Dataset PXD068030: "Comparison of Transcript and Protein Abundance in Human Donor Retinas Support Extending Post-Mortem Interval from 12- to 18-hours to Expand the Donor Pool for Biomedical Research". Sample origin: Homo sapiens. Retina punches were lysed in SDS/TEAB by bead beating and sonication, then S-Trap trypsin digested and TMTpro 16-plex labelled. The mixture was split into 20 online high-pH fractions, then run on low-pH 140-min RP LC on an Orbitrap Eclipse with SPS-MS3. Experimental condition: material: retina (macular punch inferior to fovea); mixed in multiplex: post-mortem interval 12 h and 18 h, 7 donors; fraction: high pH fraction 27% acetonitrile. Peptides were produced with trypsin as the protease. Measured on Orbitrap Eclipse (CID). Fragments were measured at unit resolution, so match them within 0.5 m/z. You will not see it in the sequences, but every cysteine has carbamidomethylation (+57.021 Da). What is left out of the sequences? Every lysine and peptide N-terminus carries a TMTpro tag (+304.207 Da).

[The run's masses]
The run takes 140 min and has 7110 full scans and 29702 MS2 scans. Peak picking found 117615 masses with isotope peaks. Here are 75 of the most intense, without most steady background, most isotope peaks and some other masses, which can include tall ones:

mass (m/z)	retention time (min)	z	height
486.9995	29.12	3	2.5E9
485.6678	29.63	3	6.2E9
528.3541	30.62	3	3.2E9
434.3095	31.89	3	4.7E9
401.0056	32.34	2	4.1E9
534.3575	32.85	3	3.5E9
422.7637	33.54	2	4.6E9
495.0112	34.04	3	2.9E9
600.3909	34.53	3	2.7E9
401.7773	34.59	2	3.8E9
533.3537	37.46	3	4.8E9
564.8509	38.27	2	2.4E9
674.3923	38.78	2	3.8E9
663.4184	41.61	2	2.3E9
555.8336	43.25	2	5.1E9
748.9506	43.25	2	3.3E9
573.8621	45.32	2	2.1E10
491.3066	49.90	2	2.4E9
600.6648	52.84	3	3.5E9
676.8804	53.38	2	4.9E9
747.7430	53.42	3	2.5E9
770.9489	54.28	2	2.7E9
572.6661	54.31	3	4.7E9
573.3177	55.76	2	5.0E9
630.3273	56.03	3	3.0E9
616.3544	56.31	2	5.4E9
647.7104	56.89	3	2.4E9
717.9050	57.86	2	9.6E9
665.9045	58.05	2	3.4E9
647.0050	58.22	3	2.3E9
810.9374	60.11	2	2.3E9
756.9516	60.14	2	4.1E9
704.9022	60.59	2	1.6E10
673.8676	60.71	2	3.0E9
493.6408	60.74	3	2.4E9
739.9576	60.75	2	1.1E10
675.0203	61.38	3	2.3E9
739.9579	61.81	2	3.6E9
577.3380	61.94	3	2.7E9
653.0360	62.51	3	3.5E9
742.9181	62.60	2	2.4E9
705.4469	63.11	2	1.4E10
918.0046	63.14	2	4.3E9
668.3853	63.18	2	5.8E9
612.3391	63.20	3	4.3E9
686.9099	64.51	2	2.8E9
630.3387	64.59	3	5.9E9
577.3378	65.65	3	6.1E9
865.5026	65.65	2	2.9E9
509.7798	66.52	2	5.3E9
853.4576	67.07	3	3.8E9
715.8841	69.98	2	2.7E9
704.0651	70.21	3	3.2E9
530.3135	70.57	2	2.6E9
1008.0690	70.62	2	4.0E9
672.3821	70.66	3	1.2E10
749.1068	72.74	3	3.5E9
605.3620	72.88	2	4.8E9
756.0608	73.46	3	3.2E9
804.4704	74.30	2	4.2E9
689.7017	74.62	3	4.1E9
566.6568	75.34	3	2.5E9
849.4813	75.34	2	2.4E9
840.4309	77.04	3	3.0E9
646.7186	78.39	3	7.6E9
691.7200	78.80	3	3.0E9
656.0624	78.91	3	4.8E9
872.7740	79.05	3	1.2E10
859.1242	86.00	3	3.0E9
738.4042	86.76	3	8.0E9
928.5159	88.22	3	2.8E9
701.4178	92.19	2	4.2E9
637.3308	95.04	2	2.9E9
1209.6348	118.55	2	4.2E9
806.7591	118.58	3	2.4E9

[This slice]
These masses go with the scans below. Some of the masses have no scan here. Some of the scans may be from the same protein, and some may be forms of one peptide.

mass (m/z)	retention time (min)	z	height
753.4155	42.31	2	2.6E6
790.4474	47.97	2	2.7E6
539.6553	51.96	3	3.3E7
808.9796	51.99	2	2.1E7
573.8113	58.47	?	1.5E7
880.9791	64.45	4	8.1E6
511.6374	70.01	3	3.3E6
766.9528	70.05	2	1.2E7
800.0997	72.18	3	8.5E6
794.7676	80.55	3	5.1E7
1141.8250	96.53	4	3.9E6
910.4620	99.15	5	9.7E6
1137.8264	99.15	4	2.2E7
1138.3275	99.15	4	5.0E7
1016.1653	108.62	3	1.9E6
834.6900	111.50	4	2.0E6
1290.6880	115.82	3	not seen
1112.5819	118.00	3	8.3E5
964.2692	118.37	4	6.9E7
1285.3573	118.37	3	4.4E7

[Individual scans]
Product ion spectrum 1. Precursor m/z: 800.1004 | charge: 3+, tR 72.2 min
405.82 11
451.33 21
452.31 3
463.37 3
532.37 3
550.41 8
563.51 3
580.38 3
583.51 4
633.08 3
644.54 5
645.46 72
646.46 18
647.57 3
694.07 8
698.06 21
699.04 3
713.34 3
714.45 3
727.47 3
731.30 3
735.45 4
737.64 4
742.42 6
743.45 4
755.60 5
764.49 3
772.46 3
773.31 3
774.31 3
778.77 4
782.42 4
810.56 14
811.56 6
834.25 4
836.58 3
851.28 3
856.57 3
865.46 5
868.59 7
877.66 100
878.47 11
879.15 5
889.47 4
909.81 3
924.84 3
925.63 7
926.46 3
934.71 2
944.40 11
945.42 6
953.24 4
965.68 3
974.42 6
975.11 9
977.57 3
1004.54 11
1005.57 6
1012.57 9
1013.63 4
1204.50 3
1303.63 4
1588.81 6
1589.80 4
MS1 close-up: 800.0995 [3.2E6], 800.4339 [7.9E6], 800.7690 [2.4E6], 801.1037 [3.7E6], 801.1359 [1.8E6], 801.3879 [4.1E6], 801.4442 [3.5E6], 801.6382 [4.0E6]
Candidate: NLIPM(+15.99)DPN(+0.98)GLSDPYVK (90%)
Assignments: 405.82 = y4²⁺, 451.33 = y1, 452.31 = y1 isotope, 463.37 = y5²⁺, 550.41 = y2, 645.46 = b3, 646.46 = b3 isotope, 694.07 = b10²⁺, 698.06 = y10²⁺, 742.42 = b4, 755.60 = y11²⁺, 810.56 = y4, 811.56 = y4 isotope, 877.66 = y13²⁺, 889.47 = b5, 1004.54 = b6, 1005.57 = b6 isotope, 1012.57 = y6, 1013.63 = y6 isotope, 1588.81 = b12, 1589.80 = b12 isotope

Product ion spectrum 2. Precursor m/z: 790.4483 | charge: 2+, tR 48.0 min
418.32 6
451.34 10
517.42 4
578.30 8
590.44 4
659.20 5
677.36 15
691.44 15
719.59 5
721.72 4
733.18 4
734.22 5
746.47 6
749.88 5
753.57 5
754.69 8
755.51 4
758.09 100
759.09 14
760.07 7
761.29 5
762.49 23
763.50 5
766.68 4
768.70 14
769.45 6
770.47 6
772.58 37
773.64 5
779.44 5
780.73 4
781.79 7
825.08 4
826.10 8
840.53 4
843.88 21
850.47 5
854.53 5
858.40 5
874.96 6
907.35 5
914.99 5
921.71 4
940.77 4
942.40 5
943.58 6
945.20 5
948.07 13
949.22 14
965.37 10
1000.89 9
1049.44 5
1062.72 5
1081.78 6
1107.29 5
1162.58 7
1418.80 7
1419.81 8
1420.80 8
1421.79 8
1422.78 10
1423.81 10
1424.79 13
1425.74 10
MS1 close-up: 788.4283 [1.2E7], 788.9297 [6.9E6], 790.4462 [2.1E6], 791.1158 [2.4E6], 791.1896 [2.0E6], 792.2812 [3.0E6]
Candidate: LLQQSGAQQFR (90%)
Assignments: 418.32 = b1, 578.30 = y4, 769.45 = b4-H2O, 1049.44 = y9, 1162.58 = y10

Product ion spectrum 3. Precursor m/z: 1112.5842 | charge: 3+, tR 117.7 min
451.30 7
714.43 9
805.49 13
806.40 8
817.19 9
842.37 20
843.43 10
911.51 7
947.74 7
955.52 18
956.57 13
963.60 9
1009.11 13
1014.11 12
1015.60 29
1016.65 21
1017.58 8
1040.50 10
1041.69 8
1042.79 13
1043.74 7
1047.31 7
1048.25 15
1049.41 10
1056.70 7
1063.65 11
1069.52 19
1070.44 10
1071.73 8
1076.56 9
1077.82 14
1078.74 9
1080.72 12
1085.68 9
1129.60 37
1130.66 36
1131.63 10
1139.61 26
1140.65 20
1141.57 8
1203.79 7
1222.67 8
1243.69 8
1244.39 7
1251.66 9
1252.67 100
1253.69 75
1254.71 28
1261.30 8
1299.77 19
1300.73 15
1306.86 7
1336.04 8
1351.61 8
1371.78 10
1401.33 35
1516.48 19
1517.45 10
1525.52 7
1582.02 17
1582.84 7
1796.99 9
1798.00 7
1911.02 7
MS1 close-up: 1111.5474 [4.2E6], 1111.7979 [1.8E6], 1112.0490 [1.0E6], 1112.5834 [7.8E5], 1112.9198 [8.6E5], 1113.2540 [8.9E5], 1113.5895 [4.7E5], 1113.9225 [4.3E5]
Candidate: AFADAMEVIPSTLAENAGLN(+0.98)PISTVTELR (70%); else AFADAMEVIPSTLAEN(+0.98)AGLNPISTVTELR (5%)
Assignments for the first candidate: 805.49 = y7, 806.40 = y7 isotope, 911.51 = b6, 1015.60 = y9, 1016.65 = y9 isotope, 1040.50 = b7, 1041.69 = b7 isotope, 1042.79 = y20²⁺, 1047.31 = b18²⁺, 1130.66 = y10, 1131.63 = y10 isotope, 1139.61 = b8, 1140.65 = b8 isotope, 1243.69 = y11, 1252.67 = b9, 1253.69 = b9 isotope, 1371.78 = y13

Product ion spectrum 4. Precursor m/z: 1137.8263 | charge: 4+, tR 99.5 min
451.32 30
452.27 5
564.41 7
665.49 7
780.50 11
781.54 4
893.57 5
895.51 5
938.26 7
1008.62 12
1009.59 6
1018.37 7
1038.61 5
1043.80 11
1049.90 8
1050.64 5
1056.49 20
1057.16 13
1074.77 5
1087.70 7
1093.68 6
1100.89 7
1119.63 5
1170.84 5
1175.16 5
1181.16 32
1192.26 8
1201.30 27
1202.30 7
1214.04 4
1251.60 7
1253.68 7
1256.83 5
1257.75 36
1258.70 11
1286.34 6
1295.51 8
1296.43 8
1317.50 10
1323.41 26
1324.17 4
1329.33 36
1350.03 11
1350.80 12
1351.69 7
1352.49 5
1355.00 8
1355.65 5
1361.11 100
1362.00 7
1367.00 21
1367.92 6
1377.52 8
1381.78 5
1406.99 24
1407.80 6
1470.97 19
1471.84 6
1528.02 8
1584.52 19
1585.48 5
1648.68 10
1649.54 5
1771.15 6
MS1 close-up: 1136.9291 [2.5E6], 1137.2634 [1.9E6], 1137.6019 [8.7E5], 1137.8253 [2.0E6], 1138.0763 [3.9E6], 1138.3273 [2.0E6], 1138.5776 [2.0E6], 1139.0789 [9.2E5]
Candidate: MVDEDQEEEEDKDSILGQIQNLQNMDLDTIK (99%)
Assignments: 451.32 = y1, 452.27 = y1 isotope, 564.41 = y2, 665.49 = y3, 780.50 = y4, 781.54 = y4 isotope, 893.57 = y5, 1008.62 = y6, 1009.59 = y6 isotope, 1018.37 = y15²⁺, 1043.80 = b12²⁺, 1074.77 = y16²⁺, 1192.26 = b15-H2O²⁺, 1201.30 = b15²⁺, 1253.68 = y8, 1257.75 = b16²⁺, 1286.34 = b17²⁺, 1350.03 = b18²⁺, 1381.78 = y9, 1406.99 = b19²⁺, 1470.97 = b20²⁺, 1528.02 = b21²⁺, 1584.52 = b22²⁺, 1648.68 = b23²⁺, 1771.15 = b25²⁺

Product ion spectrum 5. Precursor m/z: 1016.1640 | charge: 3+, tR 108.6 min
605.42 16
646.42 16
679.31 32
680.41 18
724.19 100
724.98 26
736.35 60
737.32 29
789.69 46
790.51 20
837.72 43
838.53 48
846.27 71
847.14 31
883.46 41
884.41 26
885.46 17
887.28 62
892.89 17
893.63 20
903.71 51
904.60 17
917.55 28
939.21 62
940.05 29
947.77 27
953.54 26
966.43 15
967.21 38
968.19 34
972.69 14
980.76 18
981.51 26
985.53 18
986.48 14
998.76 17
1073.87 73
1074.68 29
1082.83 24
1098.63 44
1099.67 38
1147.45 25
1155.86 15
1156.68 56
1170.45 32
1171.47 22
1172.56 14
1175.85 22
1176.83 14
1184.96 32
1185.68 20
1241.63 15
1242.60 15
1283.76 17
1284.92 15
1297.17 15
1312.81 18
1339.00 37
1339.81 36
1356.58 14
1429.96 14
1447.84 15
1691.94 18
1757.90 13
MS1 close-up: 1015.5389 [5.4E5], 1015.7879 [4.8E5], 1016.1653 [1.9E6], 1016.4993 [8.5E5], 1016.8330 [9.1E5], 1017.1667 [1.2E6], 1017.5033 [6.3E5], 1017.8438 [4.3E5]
Candidate: INNPELLGQYMIDAGTEFGPGTAYGN (90%)
Assignments: 646.42 = b3, 679.31 = y7, 680.41 = y7 isotope, 736.35 = y8, 737.32 = y8 isotope, 883.46 = y9, 884.41 = y9 isotope, 903.71 = b13²⁺, 939.21 = b14²⁺, 985.53 = b6, 986.48 = b6 isotope, 1082.83 = b17²⁺, 1098.63 = b7, 1099.67 = b7 isotope, 1170.45 = y12, 1171.47 = y12 isotope, 1184.96 = b19²⁺, 1241.63 = y13, 1283.76 = b9, 1284.92 = b9 isotope, 1356.58 = y14

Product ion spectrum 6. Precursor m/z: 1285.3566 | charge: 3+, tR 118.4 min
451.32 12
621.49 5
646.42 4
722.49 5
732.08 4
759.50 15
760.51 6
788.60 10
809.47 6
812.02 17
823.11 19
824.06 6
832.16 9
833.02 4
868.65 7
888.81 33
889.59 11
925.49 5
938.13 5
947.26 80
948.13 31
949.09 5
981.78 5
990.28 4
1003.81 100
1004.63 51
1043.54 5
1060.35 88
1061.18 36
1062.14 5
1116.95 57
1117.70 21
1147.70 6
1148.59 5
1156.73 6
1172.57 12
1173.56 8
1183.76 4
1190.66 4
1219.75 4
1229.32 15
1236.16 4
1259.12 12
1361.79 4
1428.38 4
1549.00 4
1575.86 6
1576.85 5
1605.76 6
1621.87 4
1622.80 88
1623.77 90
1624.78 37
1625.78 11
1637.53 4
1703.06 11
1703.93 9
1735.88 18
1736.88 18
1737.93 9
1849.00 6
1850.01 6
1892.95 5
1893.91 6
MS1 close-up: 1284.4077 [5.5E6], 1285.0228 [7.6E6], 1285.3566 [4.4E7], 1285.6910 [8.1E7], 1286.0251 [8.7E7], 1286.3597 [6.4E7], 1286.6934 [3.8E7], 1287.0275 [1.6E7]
Candidate: VLELPYQGEELSMVILLPDDIEDESTGLK (90%)
Assignments: 451.32 = y1, 621.49 = y3, 646.42 = b3, 722.49 = y4, 759.50 = b4, 760.51 = b4 isotope, 788.60 = b11²⁺, 809.47 = y5, 812.02 = y12²⁺, 832.16 = b12²⁺, 868.65 = y13²⁺, 938.13 = b14-H2O²⁺, 947.26 = b14²⁺, 981.78 = y15²⁺, 1003.81 = b15²⁺, 1060.35 = b16²⁺, 1116.95 = b17²⁺, 1147.70 = b7, 1148.59 = b7 isotope, 1575.86 = b11, 1576.85 = b11 isotope, 1605.76 = y12-NH3, 1622.80 = y12, 1623.77 = y12 isotope, 1735.88 = y13, 1736.88 = y13 isotope, 1849.00 = y14, 1850.01 = y14 isotope, 1892.95 = b14, 1893.91 = b14 isotope

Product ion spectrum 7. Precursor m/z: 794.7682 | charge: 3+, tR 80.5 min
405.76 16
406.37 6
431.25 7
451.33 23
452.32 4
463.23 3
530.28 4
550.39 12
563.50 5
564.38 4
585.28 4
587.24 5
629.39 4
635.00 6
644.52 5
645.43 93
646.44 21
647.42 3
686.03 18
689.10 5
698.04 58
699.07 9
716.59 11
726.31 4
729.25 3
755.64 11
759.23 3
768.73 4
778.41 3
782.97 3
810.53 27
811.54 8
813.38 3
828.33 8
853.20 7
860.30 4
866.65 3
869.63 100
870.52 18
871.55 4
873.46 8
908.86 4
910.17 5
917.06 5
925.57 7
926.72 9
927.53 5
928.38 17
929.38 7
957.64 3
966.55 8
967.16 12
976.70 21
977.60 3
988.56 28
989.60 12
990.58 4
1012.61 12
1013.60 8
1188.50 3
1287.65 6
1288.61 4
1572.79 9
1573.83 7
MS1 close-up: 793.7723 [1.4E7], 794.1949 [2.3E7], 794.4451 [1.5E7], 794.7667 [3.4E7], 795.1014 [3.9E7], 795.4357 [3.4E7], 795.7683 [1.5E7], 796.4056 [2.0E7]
Relative to scan 1, this peptide measures about 16.00 Da lighter. The peaks in common include scan 1's y1, y2, y4, y4²⁺, y5²⁺, y6, y10²⁺ and y11²⁺. Shifted by that mass, divided by the ion's charge: that scan's b5 to 873.46, b6 to 988.56, b10²⁺ to 686.03, b12 to 1572.79, y13²⁺ to 869.63.
Candidate: NLIPMDPN(+0.98)GLSDPYVK (95%)
Assignments: 405.76 = y4²⁺, 451.33 = y1, 452.32 = y1 isotope, 463.23 = y5²⁺, 550.39 = y2, 563.50 = y7²⁺, 629.39 = b9²⁺, 645.43 = b3, 646.44 = b3 isotope, 686.03 = b10²⁺, 698.04 = y10²⁺, 755.64 = y11²⁺, 810.53 = y4, 811.54 = y4 isotope, 869.63 = y13²⁺, 873.46 = b5, 925.57 = y5, 957.64 = b15-H2O²⁺, 966.55 = b15²⁺, 988.56 = b6, 989.60 = b6 isotope, 1012.61 = y6, 1013.60 = y6 isotope, 1572.79 = b12, 1573.83 = b12 isotope

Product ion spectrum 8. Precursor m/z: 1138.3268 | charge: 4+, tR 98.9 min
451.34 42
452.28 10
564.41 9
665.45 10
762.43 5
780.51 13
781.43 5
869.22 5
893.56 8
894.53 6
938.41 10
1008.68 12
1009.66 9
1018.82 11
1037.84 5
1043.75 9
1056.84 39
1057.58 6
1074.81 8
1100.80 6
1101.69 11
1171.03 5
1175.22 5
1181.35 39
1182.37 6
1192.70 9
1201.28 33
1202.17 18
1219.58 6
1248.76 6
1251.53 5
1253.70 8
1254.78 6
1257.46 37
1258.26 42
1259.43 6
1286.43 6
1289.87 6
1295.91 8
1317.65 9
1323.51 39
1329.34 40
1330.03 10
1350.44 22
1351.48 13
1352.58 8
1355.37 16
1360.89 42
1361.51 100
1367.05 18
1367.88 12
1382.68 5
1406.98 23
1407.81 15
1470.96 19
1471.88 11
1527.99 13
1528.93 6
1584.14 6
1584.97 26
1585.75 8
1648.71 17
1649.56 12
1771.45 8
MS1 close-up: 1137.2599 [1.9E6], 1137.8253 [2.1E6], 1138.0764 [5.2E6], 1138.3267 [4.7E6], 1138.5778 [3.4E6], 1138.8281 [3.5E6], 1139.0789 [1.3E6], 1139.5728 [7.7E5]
Candidate: MVDEDQEEEEDKDSILGQIQNLQNMDLDTIK isolated at M+2 (60%); else MVDEDQEEEEDKDSILGQIQN(+0.98)LQNMDLDTIK isolated at M+1 (15%); else MVDEDQEEEEDKDSILGQIQNLQ(+0.98)NMDLDTIK isolated at M+1 (5%); else MVDEDQEEEEDKDSILGQ(+0.98)IQNLQNMDLDTIK isolated at M+1 (5%)
Assignments for the first candidate: 451.34 = y1, 452.28 = y1 isotope, 564.41 = y2, 665.45 = y3, 780.51 = y4, 781.43 = y4 isotope, 869.22 = y12²⁺, 893.56 = y5, 1008.68 = y6, 1009.66 = y6 isotope, 1043.75 = b12²⁺, 1074.81 = y16²⁺, 1201.28 = b15²⁺, 1248.76 = b16-H2O²⁺, 1253.70 = y8, 1254.78 = y8 isotope, 1257.46 = y27³⁺ or b16²⁺, 1286.43 = b17²⁺, 1350.44 = b18²⁺, 1406.98 = b19²⁺, 1470.96 = b20²⁺, 1527.99 = b21²⁺, 1584.14 = b22²⁺, 1648.71 = b23²⁺

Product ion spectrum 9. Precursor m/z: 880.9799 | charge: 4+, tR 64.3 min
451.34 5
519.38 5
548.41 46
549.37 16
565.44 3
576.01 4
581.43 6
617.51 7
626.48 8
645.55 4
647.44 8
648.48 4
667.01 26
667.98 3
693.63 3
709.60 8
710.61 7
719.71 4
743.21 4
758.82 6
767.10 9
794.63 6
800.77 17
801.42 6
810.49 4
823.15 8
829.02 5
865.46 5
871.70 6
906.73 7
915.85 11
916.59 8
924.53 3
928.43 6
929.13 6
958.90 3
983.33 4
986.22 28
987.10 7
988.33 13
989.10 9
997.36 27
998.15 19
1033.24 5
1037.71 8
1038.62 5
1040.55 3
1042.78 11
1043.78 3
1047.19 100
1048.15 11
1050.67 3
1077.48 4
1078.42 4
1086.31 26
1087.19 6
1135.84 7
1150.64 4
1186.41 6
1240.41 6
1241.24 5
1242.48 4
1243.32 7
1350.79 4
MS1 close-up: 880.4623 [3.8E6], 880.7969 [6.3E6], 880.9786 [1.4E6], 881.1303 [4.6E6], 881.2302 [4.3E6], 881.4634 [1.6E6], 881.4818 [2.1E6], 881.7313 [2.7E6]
Candidate: TSTTN(+0.98)GGILTVSIDNPGAVQCPVTQKPR (90%)
Assignments: 626.48 = b10²⁺, 709.60 = y9²⁺, 810.49 = b5, 916.59 = y5-NH3, 924.53 = b7, 986.22 = y15²⁺, 1037.71 = b8, 1038.62 = b8 isotope, 1042.78 = y16²⁺, 1086.31 = y17²⁺, 1135.84 = y18²⁺, 1150.64 = b9, 1350.79 = b11

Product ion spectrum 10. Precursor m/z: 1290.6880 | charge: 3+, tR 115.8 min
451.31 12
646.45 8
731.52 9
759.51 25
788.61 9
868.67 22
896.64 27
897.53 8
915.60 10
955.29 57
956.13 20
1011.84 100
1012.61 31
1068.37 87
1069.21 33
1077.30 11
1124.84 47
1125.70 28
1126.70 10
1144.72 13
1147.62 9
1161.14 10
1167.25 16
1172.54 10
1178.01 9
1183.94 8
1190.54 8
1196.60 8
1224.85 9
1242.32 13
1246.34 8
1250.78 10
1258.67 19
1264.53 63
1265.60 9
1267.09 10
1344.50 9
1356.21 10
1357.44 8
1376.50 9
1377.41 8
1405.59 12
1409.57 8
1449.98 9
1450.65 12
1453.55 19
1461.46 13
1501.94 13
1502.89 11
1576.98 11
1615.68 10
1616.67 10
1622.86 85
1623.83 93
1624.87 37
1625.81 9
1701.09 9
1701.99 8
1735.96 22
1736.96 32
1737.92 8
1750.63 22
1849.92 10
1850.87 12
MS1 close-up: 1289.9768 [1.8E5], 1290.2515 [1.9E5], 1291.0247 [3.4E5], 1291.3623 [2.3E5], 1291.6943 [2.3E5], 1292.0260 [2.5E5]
Compared with scan 6, this peptide measures about 15.99 Da heavier. Shared peaks include that scan's b3, b4, b7, b11²⁺, y1, y12, y13 and y13²⁺. Shifted by that mass, divided by the ion's charge: scan 6's b14²⁺ to 955.29, b15²⁺ to 1011.84, b16²⁺ to 1068.37, b17²⁺ to 1124.84.
Candidate: VLELPYQGEELSM(+15.99)VILLPDDIEDESTGLK (60%)
Assignments: 451.31 = y1, 646.45 = b3, 731.52 = a4, 759.51 = b4, 788.61 = b11²⁺, 868.67 = y13²⁺, 955.29 = b14²⁺, 1011.84 = b15²⁺, 1068.37 = b16²⁺, 1124.84 = b17²⁺, 1147.62 = b7, 1196.60 = y19-NH3²⁺, 1409.57 = b22²⁺, 1622.86 = y12, 1623.83 = y12 isotope, 1735.96 = y13

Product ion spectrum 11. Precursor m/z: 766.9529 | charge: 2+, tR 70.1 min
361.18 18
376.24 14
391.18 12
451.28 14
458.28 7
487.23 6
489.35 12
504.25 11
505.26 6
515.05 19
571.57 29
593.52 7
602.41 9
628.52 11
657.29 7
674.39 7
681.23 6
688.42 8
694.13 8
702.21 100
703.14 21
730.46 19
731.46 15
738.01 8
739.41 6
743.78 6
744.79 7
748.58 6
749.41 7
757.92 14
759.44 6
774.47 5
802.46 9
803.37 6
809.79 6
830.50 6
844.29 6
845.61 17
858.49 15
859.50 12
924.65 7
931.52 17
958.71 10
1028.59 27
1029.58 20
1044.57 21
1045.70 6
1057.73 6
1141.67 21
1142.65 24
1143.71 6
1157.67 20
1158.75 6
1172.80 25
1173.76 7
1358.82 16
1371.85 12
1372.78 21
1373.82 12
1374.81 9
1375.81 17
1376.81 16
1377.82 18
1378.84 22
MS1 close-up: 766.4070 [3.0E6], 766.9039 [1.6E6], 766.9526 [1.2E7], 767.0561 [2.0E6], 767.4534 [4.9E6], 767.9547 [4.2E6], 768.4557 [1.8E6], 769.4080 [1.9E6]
Candidate: AILTAAIVDADR (99%)
Assignments: 361.18 = y3, 376.24 = b1, 458.28 = y4-H2O, 489.35 = b2, 602.41 = b3, 688.42 = y6, 757.92 = prec-H2O²⁺, 759.44 = y7, 774.47 = b5, 830.50 = y8, 845.61 = b6, 931.52 = y9, 958.71 = b7, 1044.57 = y10, 1045.70 = y10 isotope, 1057.73 = b8, 1157.67 = y11, 1158.75 = y11 isotope, 1172.80 = b9, 1173.76 = b9 isotope, 1358.82 = b11

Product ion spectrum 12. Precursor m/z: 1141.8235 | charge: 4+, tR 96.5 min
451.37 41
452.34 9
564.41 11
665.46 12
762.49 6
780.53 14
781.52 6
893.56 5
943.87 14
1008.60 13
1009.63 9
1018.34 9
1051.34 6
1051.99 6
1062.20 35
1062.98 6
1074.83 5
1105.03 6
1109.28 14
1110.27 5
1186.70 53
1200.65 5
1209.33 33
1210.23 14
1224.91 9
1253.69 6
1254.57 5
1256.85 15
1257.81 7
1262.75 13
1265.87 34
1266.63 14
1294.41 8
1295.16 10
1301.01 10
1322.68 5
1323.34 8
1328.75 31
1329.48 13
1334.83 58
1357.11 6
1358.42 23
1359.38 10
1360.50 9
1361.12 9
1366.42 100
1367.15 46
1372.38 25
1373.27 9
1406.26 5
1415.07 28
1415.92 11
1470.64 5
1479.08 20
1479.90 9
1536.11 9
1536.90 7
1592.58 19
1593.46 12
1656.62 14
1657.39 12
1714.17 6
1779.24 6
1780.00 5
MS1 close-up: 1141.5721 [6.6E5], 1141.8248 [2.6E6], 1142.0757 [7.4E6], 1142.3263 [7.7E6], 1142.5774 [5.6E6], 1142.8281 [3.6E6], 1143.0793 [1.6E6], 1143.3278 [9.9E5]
Relative to scan 4, this peptide measures about 15.99 Da heavier. The peaks in common include scan 4's y2, y3, y4, y5, y6, y8, y15²⁺ and y16²⁺. Moved by the same mass, divided by the ion's charge: scan 4's b15²⁺ to 1209.33, b16²⁺ to 1265.87, b18²⁺ to 1358.42, b19²⁺ to 1415.07, b20²⁺ to 1479.08.
Candidate: M(+15.99)VDEDQEEEEDKDSILGQIQNLQNMDLDTIK (99%)
Assignments: 451.37 = y1, 564.41 = y2, 665.46 = y3, 762.49 = y4-H2O, 780.53 = y4, 781.52 = y4 isotope, 893.56 = y5, 1008.60 = y6, 1009.63 = y6 isotope, 1018.34 = y15²⁺, 1074.83 = y16²⁺, 1109.28 = b13²⁺, 1209.33 = b15²⁺, 1253.69 = y8, 1254.57 = y8 isotope, 1256.85 = b16-H2O²⁺, 1265.87 = b16²⁺, 1358.42 = b18²⁺, 1415.07 = b19²⁺, 1479.08 = b20²⁺, 1536.11 = b21²⁺, 1592.58 = b22²⁺, 1656.62 = b23²⁺, 1779.24 = b25²⁺

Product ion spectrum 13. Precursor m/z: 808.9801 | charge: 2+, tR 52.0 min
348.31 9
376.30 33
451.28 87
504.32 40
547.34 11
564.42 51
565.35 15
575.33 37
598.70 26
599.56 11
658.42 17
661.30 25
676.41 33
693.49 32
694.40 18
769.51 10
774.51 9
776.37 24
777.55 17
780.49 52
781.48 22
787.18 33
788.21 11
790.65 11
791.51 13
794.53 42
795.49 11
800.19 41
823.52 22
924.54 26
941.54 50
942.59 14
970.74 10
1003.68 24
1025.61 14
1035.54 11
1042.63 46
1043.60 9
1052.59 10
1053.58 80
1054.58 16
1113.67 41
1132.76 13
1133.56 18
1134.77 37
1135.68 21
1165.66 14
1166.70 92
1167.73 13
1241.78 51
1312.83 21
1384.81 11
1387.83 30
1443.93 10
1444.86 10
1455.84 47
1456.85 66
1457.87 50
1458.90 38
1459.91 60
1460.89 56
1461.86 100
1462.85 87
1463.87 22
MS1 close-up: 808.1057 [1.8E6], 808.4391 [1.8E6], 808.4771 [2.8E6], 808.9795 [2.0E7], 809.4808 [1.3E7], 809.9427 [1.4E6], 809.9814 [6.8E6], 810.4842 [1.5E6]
Candidate: AQATFTEIK (99%)
Assignments: 348.31 = a1, 376.30 = b1, 451.28 = y1, 504.32 = b2, 547.34 = a3, 564.42 = y2, 565.35 = y2 isotope, 575.33 = b3, 658.42 = b4-H2O, 676.41 = b4, 693.49 = y3, 694.40 = y3 isotope, 794.53 = y4, 795.49 = y4 isotope, 800.19 = prec-H2O²⁺, 823.52 = b5, 924.54 = b6, 941.54 = y5, 942.59 = y5 isotope, 1025.61 = y6-NH3 or a7, 1035.54 = b7-H2O, 1042.63 = y6, 1043.60 = y6 isotope, 1053.58 = b7, 1054.58 = b7 isotope, 1113.67 = y7, 1166.70 = b8, 1167.73 = b8 isotope, 1241.78 = y8

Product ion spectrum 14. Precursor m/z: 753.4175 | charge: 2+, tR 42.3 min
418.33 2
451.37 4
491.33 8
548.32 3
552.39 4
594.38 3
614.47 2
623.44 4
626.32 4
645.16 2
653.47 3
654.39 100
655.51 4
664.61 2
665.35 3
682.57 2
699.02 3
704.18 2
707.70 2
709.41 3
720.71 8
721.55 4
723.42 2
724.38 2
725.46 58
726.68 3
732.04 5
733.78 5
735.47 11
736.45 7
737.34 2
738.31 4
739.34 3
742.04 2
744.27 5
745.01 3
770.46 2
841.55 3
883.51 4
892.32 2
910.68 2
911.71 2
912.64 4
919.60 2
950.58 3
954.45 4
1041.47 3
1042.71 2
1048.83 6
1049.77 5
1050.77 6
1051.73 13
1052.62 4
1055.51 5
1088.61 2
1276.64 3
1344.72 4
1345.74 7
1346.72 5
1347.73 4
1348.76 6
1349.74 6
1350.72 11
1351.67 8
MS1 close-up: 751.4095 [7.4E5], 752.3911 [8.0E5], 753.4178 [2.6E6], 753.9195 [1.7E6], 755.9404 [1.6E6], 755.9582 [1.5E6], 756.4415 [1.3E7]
Candidate: CEAAFATK (90%)
Assignments: 451.37 = y1, 552.39 = y2, 594.38 = b2, 623.44 = y3, 665.35 = b3, 770.46 = y4, 841.55 = y5, 883.51 = b5, 912.64 = y6, 954.45 = b6, 1055.51 = b7

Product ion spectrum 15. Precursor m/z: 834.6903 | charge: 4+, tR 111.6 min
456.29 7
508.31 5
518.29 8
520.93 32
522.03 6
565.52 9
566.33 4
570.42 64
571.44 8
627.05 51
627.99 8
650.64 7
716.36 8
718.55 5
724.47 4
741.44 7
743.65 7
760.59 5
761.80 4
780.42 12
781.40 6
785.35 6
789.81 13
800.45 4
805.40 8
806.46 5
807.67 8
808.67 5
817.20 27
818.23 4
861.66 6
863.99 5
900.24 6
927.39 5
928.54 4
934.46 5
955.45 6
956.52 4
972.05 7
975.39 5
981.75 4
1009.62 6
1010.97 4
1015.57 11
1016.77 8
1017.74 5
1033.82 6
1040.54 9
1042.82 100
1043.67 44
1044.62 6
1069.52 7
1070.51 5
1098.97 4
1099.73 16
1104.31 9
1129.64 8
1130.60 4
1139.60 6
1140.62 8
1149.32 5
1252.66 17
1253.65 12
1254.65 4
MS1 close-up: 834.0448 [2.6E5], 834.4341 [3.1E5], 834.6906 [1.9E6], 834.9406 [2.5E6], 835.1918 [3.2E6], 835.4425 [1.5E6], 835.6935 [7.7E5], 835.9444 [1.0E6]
Candidate: AFADAMEVIPSTLAEN(+0.98)AGLNPISTVTELR (55%); else AFADAMEVIPSTLAENAGLN(+0.98)PISTVTELR (25%)
Assignments for the first candidate: 508.31 = y9²⁺, 518.29 = y4, 520.93 = b7²⁺, 565.52 = y10²⁺, 570.42 = b8²⁺, 627.05 = b9²⁺, 718.55 = y6, 780.42 = b5, 781.40 = b5 isotope, 805.40 = y7, 806.46 = y7 isotope, 1015.57 = y9, 1016.77 = y9 isotope, 1040.54 = b7, 1042.82 = y20²⁺, 1104.31 = b19²⁺, 1129.64 = y10, 1130.60 = y10 isotope, 1139.60 = b8, 1252.66 = b9, 1253.65 = b9 isotope

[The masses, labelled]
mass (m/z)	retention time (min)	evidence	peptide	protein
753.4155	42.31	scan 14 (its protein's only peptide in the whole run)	CEAAFATK	MAZ (rests on one peptide)
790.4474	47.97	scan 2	LLQQSGAQQFR	FYTTD1
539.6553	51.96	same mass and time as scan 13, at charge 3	AQATFTEIK	CPLX4
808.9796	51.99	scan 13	AQATFTEIK	CPLX4
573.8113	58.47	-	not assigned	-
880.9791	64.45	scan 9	TSTTN(+0.98)GGILTVSIDNPGAVQCPVTQKPR	FYTTD1
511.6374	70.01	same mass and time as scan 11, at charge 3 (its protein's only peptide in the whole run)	AILTAAIVDADR	CDC42BPB (rests on one peptide)
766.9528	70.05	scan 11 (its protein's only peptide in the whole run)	AILTAAIVDADR	CDC42BPB (rests on one peptide)
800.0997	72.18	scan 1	NLIPM(+15.99)DPN(+0.98)GLSDPYVK	PRKCA (or a close relative)
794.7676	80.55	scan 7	NLIPMDPN(+0.98)GLSDPYVK	PRKCA (or a close relative)
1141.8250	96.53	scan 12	M(+15.99)VDEDQEEEEDKDSILGQIQNLQNMDLDTIK	CPLX4
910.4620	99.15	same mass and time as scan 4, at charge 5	MVDEDQEEEEDKDSILGQIQNLQNMDLDTIK	CPLX4
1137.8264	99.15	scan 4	MVDEDQEEEEDKDSILGQIQNLQNMDLDTIK	CPLX4
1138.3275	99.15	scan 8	MVDEDQEEEEDKDSILGQIQNLQNMDLDTIK isolated at M+2 (uncertain)	CPLX4
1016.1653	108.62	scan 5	INNPELLGQYMIDAGTEFGPGTAYGN	SH3GLB1
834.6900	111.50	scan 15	AFADAMEVIPSTLAEN(+0.98)AGLNPISTVTELR (uncertain)	CCT4, if the peptide is right
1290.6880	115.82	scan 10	VLELPYQGEELSM(+15.99)VILLPDDIEDESTGLK (uncertain)	SERPINB1, if the peptide is right
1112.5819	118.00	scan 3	AFADAMEVIPSTLAENAGLN(+0.98)PISTVTELR (uncertain)	CCT4, if the peptide is right
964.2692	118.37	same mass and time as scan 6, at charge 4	VLELPYQGEELSMVILLPDDIEDESTGLK	SERPINB1
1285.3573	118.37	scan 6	VLELPYQGEELSMVILLPDDIEDESTGLK	SERPINB1

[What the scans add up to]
- Scans 2 and 9: 2 peptides of UAP56-interacting factor (FYTTD1, Q96QD9). These scans cover residues 57-67 and 222-249 of its 318 residues.
- Scans 4, 8, 12 and 13: 2 peptides of Complexin-4 (CPLX4, Q7Z7G2). These scans cover residues 109-139 and 142-150 of its 160 residues.